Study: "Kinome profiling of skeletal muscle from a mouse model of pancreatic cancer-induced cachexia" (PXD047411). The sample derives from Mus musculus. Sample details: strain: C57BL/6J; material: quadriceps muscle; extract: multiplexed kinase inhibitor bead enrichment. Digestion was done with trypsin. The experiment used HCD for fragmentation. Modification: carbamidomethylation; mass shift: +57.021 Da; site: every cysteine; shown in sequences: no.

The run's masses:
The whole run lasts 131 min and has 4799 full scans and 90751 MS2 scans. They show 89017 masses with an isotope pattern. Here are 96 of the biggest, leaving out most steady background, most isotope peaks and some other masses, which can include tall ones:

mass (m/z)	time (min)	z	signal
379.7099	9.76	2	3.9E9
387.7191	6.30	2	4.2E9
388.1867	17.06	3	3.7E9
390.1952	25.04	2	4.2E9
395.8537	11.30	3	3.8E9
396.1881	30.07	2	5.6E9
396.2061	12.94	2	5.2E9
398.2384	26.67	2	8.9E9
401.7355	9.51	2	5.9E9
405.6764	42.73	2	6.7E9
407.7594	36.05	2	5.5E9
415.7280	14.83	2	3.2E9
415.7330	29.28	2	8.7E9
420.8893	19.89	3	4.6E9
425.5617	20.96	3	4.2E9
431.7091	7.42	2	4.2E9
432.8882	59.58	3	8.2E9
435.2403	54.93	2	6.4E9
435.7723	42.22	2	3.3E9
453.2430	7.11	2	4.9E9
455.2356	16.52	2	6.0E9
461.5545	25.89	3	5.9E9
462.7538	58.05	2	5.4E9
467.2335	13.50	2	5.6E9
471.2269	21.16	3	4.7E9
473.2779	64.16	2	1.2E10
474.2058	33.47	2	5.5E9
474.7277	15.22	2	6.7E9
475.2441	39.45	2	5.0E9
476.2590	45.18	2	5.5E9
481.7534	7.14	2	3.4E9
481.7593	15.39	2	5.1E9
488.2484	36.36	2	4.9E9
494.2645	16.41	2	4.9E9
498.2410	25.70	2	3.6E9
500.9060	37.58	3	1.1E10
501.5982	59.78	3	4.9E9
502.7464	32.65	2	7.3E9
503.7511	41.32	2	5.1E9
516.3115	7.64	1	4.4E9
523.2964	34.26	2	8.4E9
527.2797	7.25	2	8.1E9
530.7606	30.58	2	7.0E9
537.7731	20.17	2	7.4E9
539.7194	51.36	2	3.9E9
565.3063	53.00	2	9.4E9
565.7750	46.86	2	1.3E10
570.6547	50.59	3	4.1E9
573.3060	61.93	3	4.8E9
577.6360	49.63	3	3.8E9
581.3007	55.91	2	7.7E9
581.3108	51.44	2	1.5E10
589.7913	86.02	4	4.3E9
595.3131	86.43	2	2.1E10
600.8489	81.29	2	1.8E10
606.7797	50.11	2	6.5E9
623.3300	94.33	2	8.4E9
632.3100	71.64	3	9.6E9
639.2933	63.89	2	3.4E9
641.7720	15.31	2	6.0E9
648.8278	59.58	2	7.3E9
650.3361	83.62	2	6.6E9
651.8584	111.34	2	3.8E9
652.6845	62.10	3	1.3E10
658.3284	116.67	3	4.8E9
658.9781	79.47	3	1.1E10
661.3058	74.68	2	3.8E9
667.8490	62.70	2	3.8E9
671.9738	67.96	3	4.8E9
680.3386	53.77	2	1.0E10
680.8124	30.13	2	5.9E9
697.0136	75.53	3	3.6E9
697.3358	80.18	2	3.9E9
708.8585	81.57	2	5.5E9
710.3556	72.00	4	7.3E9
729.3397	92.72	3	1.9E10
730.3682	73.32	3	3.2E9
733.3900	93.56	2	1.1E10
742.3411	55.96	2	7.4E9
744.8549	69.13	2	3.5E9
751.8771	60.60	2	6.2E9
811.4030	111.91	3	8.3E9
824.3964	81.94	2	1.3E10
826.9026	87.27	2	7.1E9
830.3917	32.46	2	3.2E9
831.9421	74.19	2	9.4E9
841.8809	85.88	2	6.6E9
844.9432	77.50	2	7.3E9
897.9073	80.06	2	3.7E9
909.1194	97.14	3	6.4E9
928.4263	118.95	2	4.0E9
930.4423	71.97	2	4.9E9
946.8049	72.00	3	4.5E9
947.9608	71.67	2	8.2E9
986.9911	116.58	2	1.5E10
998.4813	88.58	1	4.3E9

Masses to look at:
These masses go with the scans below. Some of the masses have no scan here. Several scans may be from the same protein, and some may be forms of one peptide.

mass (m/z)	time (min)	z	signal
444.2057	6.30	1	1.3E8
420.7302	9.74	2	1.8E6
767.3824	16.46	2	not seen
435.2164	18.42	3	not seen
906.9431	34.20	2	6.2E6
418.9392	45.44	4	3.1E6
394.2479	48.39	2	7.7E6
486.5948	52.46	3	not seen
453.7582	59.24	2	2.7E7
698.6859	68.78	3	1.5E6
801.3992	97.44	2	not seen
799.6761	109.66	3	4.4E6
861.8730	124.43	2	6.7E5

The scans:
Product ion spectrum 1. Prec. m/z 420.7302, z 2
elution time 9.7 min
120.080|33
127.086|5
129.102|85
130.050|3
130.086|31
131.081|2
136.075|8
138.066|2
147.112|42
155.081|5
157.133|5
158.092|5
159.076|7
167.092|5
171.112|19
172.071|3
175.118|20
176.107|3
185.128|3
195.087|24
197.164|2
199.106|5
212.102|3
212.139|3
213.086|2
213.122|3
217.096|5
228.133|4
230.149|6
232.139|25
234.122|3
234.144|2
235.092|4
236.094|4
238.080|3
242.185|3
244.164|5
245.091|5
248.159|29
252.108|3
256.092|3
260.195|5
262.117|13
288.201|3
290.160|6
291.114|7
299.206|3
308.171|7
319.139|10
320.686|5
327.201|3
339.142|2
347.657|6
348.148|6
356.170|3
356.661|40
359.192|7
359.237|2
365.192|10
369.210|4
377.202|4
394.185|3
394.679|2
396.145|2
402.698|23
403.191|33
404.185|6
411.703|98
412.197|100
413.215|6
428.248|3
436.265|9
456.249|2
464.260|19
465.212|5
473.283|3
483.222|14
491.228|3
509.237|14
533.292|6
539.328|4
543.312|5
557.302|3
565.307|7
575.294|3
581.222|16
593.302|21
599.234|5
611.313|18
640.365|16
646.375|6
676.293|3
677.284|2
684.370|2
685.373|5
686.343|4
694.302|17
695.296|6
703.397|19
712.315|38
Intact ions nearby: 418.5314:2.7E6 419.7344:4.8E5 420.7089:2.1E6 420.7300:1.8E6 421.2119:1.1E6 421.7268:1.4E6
Assignment: HGLGVETK (99%)
Source protein: Junctophilin-1 (Jph1, Q9ET80)
Fragment annotation:
- y1-H2O, 129.102
- y1-NH3, 130.086
- y1, 147.112
- a2, 167.092
- b2, 195.087
- int GLG, 228.133
- y2-H2O, 230.149
- y2, 248.159
- b3-H2O, 290.160
- b3, 308.171
- int GLGV, 327.201
- y3-H2O, 359.192
- b4, 365.192
- y3, 377.202
- a5, 436.265
- b5, 464.260
- y5, 533.292
- a6, 565.307
- b6-H2O, 575.294
- b6, 593.302
- y6, 646.375
- y7, 703.397

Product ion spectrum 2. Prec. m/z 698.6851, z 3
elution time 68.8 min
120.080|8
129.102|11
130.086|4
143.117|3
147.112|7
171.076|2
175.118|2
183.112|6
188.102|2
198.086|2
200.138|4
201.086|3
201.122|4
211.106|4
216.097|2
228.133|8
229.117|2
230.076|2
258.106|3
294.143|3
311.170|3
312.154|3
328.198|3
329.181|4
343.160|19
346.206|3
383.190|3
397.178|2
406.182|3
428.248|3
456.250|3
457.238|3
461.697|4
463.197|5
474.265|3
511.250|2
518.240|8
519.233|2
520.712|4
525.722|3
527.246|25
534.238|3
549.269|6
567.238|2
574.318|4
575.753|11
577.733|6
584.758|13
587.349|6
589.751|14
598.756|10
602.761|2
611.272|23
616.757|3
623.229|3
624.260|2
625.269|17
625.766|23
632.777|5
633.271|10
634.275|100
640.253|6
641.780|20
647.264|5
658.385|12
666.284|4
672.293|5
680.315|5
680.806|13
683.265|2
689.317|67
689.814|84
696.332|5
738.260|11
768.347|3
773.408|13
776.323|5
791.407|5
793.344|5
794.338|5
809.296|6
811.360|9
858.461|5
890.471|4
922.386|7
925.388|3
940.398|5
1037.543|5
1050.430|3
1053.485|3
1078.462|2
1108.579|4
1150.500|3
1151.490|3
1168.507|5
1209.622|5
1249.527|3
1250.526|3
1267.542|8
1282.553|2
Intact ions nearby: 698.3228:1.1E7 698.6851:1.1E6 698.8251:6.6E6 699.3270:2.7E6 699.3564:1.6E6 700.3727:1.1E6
Assignment: QSLAEEQVTAFVNKPSMSK (90%)
Source protein: Junctophilin-1 (Jph1, Q9ET80)
Fragment annotation:
- imm. F, 120.080
- y1-H2O, 129.102
- y1-NH3, 130.086
- y1, 147.112
- a2, 188.102
- b2-H2O, 198.086
- b2, 216.097
- b3-H2O, 311.170
- b3-NH3, 312.154
- b3, 329.181
- b4-NH3, 383.190
- b5-H2O, 511.250
- y5, 549.269
- b7-H2O, 768.347
- y7, 791.407
- y8, 890.471
- y9, 1037.543
- y10, 1108.579
- y11, 1209.622

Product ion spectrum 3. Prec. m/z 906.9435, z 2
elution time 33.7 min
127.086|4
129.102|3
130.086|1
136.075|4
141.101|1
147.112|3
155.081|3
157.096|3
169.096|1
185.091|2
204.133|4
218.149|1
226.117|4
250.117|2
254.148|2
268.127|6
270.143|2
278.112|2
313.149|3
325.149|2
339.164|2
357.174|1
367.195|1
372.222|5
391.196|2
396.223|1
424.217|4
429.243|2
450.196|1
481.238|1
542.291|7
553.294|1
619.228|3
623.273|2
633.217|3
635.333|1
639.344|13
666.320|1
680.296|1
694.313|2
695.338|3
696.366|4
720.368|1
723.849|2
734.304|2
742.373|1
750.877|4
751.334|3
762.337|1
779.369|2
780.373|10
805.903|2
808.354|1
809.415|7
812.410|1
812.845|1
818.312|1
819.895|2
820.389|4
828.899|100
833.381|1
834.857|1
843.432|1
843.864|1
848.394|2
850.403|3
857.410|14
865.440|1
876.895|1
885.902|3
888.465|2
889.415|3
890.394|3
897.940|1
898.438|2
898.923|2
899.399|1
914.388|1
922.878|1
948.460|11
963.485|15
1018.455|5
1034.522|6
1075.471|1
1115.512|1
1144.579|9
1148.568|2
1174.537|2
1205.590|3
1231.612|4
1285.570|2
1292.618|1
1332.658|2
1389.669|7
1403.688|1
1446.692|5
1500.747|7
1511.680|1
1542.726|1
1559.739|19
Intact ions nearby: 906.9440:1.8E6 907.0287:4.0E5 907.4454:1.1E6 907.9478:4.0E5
Assignment: SPQPATSPVPSETSQTAK (99%)
Source protein: Unconventional myosin-XVIIIa (Myo18a, A0A4Y5WWJ7)
Fragment annotation:
- y1-H2O, 129.102
- y1-NH3, 130.086
- y1, 147.112
- a2, 157.096
- b2, 185.091
- y2, 218.149
- b3, 313.149
- y4-H2O, 429.243
- b5, 481.238
- y6, 635.333
- y15 2+, 750.877
- y16-H2O 2+, 805.903
- b9, 865.440
- prec-H2O 2+, 897.940
- prec-NH3 2+, 898.438
- y9, 948.460
- y11, 1144.579
- y12, 1231.612
- y13, 1332.658
- y14, 1403.688
- y15, 1500.747

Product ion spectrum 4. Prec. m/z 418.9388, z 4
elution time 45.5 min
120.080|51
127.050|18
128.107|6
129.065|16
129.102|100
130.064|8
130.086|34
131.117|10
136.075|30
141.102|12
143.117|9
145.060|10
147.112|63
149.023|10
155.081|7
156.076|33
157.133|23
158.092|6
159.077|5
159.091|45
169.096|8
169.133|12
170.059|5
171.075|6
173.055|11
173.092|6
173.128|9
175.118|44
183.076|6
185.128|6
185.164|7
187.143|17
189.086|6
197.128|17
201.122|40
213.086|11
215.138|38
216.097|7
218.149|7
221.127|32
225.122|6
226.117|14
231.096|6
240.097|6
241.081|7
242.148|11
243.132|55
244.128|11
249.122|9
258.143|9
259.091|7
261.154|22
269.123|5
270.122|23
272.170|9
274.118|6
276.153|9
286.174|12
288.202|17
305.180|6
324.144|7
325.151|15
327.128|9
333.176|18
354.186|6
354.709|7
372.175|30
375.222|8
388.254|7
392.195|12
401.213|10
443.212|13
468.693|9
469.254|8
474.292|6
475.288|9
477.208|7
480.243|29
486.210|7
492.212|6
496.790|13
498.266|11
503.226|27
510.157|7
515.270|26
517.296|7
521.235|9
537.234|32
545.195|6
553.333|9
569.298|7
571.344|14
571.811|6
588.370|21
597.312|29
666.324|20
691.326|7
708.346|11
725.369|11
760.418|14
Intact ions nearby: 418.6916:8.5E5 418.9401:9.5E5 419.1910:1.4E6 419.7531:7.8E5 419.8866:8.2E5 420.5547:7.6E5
Assignment: not identified

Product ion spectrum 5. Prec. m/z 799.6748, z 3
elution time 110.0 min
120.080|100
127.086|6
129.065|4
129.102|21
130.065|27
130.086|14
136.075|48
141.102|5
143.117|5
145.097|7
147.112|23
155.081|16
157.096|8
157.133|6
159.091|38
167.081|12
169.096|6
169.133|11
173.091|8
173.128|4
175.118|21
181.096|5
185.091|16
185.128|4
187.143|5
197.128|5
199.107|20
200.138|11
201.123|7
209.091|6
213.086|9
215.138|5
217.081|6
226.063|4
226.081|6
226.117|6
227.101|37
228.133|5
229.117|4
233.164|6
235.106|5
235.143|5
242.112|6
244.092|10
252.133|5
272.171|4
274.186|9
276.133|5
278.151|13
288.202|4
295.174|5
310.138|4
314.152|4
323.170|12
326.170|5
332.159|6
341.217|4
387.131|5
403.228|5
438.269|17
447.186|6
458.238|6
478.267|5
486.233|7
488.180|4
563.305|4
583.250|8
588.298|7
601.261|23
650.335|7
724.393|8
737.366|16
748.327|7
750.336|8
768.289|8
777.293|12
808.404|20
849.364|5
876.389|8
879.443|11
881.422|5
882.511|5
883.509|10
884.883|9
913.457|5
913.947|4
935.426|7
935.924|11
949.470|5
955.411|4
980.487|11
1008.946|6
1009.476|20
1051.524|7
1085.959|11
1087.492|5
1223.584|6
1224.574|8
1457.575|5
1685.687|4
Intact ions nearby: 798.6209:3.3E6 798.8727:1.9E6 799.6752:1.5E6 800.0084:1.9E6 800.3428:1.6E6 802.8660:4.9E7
Assignment: unassigned

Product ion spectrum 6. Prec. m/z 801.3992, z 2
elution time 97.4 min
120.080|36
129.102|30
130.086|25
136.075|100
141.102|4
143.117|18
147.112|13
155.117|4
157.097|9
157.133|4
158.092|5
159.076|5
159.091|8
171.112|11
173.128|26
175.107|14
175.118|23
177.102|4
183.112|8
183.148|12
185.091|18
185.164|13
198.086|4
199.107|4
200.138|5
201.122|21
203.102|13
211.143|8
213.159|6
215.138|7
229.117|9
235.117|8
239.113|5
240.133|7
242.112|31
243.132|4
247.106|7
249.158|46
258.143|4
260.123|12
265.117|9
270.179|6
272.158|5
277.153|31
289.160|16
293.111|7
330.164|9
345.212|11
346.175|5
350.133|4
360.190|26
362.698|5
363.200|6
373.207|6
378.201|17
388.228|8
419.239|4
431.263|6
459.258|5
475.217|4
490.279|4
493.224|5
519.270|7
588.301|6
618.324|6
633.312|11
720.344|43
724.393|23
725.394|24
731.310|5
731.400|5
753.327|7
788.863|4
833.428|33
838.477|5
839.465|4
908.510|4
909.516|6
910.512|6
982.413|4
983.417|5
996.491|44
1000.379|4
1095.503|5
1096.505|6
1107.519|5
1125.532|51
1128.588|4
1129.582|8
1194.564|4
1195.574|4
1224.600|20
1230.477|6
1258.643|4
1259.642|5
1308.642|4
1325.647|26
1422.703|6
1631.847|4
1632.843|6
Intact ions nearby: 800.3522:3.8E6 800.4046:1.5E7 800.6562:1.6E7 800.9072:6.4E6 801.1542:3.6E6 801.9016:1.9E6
Assignment: no reliable match

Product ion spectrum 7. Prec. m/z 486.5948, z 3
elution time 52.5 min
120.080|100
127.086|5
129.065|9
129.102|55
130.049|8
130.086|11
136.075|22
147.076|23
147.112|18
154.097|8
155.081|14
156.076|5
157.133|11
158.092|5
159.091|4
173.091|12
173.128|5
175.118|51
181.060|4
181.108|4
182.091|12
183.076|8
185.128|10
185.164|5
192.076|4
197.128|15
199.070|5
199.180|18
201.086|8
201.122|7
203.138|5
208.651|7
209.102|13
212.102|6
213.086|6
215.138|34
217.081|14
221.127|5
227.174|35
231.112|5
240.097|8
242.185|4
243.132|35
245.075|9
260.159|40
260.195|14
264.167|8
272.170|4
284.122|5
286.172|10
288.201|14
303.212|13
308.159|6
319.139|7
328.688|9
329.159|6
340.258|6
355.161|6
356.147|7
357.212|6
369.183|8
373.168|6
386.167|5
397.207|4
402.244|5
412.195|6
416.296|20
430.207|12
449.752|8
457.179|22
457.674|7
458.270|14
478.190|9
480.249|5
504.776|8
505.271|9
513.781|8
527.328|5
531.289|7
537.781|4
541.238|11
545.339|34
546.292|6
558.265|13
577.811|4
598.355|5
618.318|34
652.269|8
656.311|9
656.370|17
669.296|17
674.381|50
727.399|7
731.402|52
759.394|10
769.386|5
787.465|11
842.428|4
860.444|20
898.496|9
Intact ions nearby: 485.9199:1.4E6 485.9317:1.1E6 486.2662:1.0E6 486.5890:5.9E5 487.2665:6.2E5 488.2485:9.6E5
Assignment: HQSNTTLEELRK selected as M+2 (90%)
Source protein: Tripartite motif-containing protein 43A (Trim43a, Q3TL54) (or a close relative)
Fragment annotation:
- y1-H2O, 129.102
- y1-NH3, 130.086
- y1, 147.112
- y3 2+, 208.651
- y4-H2O 2+, 264.167
- y2, 303.212
- y5-H2O 2+, 328.688
- y3, 416.296
- prec-NH3 3+, 480.249
- y4-H2O, 527.328
- y4, 545.339
- b6-NH3, 652.269
- y5-H2O, 656.370
- b6, 669.296
- y5, 674.381
- y6, 787.465

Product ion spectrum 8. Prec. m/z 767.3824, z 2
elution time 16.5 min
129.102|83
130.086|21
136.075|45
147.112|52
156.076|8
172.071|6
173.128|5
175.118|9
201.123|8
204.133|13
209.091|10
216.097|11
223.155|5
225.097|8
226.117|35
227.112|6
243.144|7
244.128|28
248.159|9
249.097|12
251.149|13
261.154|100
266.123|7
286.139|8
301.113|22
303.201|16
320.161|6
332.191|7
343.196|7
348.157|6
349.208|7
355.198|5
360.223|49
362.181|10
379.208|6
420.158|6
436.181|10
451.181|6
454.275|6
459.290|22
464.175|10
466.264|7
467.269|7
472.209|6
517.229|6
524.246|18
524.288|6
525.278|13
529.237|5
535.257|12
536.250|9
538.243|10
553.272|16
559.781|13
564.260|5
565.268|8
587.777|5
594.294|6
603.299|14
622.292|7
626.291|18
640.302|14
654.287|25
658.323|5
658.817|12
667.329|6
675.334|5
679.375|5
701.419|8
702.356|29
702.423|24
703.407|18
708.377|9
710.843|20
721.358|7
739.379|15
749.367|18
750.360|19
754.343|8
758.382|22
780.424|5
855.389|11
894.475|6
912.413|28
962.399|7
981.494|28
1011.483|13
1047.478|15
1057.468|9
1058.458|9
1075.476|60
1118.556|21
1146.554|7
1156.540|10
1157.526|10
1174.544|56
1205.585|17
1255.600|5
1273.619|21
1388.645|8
Assignment: LSQSHSNTGYVVNK (99%)
Source protein: Caveolae-associated protein 4 (Cavin4, A2AMM0)
Fragment annotation:
- y1-H2O, 129.102
- y1-NH3, 130.086
- imm. Y, 136.075
- y1, 147.112
- a2, 173.128
- b2, 201.123
- int SQ, 216.097
- int SH, 225.097
- y2-H2O, 243.144
- y2-NH3, 244.128
- y2, 261.154
- int GYV, 320.161
- y3-NH3, 343.196
- y3, 360.223
- int NTGY, 436.181
- y4, 459.290
- a5, 525.278
- b10-H2O 2+, 529.237
- b5-H2O, 535.257
- b5-NH3, 536.250
- b10 2+, 538.243
- b5, 553.272
- y10 2+, 559.781
- b11 2+, 587.777
- y11-H2O 2+, 594.294
- y11 2+, 603.299
- b6-H2O, 622.292
- b6, 640.302
- y12-H2O 2+, 658.323
- y12-NH3 2+, 658.817
- y12 2+, 667.329
- y6, 679.375
- y13 2+, 710.843
- b7, 754.343
- prec-H2O 2+, 758.382
- y7, 780.424
- b8, 855.389
- y8, 894.475
- b9, 912.413
- y9, 981.494
- a10, 1047.478
- b10-H2O, 1057.468
- b10-NH3, 1058.458
- b10, 1075.476
- y10, 1118.556
- a11, 1146.554
- b11-H2O, 1156.540
- b11-NH3, 1157.526
- b11, 1174.544
- y11, 1205.585
- b12-H2O, 1255.600
- b12, 1273.619

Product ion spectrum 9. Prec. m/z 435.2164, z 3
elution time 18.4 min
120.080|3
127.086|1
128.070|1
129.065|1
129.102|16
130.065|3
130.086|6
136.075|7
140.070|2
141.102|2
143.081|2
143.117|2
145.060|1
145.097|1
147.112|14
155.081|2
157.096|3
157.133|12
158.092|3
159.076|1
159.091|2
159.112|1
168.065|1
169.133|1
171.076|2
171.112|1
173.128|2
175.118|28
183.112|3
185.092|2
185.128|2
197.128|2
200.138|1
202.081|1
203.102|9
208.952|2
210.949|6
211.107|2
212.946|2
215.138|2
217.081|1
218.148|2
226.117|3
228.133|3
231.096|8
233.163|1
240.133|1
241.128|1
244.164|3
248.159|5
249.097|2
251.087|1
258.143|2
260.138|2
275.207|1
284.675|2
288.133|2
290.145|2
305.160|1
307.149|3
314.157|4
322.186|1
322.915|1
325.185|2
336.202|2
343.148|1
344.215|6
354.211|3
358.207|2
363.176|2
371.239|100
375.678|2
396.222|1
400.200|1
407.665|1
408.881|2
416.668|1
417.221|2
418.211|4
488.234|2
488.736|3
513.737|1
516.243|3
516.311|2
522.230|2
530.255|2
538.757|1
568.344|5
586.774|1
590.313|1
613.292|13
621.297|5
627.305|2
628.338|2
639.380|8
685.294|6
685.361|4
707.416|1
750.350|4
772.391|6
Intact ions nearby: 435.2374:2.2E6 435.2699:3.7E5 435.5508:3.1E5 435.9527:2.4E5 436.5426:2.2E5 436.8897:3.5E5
Assignment: LNTPQHPPEDR (99%)
Source protein: Junctophilin-1 (Jph1, Q9ET80)
Fragment annotation:
- y1-NH3, 158.092
- y1, 175.118
- a2, 200.138
- b2-NH3, 211.107
- b2, 228.133
- y2, 290.145
- y5 2+, 307.149
- y6 2+, 375.678
- y8 2+, 488.234
- y4, 516.243
- y9 2+, 538.757
- y10-H2O 2+, 586.774
- y5, 613.292
- y6, 750.350

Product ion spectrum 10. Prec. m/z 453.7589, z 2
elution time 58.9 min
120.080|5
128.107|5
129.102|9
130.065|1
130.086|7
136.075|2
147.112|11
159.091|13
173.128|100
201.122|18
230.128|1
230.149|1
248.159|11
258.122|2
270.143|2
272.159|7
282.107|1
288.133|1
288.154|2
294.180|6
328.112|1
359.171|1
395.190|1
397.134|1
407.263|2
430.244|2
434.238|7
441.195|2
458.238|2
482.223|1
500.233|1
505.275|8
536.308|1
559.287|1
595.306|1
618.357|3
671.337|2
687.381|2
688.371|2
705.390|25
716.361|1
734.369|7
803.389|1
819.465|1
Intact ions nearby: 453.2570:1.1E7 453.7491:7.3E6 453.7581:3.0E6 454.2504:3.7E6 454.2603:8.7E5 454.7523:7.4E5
Assignment: no confident match

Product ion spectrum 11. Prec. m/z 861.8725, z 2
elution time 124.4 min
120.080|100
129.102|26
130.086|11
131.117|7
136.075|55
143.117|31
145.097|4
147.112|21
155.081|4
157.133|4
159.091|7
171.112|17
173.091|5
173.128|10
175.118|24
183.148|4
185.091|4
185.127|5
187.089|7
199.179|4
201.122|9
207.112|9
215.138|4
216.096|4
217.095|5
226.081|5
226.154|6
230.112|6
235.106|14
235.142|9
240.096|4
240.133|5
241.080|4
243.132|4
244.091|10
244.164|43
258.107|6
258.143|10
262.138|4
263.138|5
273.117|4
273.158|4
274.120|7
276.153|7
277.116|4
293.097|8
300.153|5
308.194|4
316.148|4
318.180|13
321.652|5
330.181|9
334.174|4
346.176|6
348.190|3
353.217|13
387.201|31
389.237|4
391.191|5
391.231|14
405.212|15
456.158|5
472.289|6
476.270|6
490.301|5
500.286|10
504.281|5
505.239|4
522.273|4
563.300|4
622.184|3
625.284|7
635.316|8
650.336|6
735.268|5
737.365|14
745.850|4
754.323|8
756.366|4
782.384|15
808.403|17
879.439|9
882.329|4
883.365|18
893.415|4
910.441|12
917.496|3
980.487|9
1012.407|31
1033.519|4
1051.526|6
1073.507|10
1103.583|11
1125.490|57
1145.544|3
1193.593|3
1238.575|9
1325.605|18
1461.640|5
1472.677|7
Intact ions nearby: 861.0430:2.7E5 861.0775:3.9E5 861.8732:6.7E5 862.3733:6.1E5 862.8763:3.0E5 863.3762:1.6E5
Assignment: no confident match

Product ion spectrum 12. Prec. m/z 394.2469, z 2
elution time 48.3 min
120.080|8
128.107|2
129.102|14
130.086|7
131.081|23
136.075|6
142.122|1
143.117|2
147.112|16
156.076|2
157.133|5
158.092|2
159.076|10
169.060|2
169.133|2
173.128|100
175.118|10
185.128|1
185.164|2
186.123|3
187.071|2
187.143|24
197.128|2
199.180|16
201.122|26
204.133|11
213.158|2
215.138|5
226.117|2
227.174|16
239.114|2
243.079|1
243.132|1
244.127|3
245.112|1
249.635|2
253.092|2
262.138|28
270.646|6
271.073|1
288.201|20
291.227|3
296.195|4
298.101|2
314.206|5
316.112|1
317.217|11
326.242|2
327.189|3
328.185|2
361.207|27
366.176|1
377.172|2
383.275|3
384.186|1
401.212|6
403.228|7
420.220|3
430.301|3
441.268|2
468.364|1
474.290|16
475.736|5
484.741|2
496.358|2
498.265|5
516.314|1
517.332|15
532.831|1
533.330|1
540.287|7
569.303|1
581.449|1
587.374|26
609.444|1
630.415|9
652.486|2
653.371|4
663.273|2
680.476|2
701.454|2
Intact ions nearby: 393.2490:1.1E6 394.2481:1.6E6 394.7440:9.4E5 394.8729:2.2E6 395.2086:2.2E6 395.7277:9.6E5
Assignment: SILVLDK (85%)
Source protein: Calcineurin subunit B type 2 (Ppp3r2, Q63811)
Fragment annotation:
- y1-H2O, 129.102
- y1-NH3, 130.086
- y1, 147.112
- a2, 173.128
- b2, 201.122
- y2-H2O, 244.127
- y2-NH3, 245.112
- y2, 262.138
- b3-H2O, 296.195
- b3, 314.206
- int ILV, 326.242
- int VLD, 328.185
- int LVLD, 441.268
- y4, 474.290
- y5, 587.374

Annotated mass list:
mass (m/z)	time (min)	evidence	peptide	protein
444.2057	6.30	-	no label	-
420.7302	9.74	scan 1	HGLGVETK	Jph1
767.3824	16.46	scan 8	LSQSHSNTGYVVNK	Cavin4
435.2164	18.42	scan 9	LNTPQHPPEDR	Jph1
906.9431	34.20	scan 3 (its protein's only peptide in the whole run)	SPQPATSPVPSETSQTAK	Myo18a (rests on one peptide)
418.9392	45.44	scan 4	no label	-
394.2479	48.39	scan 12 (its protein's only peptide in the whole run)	SILVLDK	Ppp3r2 (rests on one peptide)
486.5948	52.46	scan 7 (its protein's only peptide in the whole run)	HQSNTTLEELRK selected as M+2	Trim43a (or a close relative) (rests on one peptide)
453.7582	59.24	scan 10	no label	-
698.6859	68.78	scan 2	QSLAEEQVTAFVNKPSMSK	Jph1
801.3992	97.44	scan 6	no label	-
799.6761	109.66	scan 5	no label	-
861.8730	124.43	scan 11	no label	-

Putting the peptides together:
- Scans 1, 2 and 9: 3 peptides of Junctophilin-1 (Jph1, Q9ET80). These scans cover residues 70-77, 500-518 and 556-566 of its 660 residues.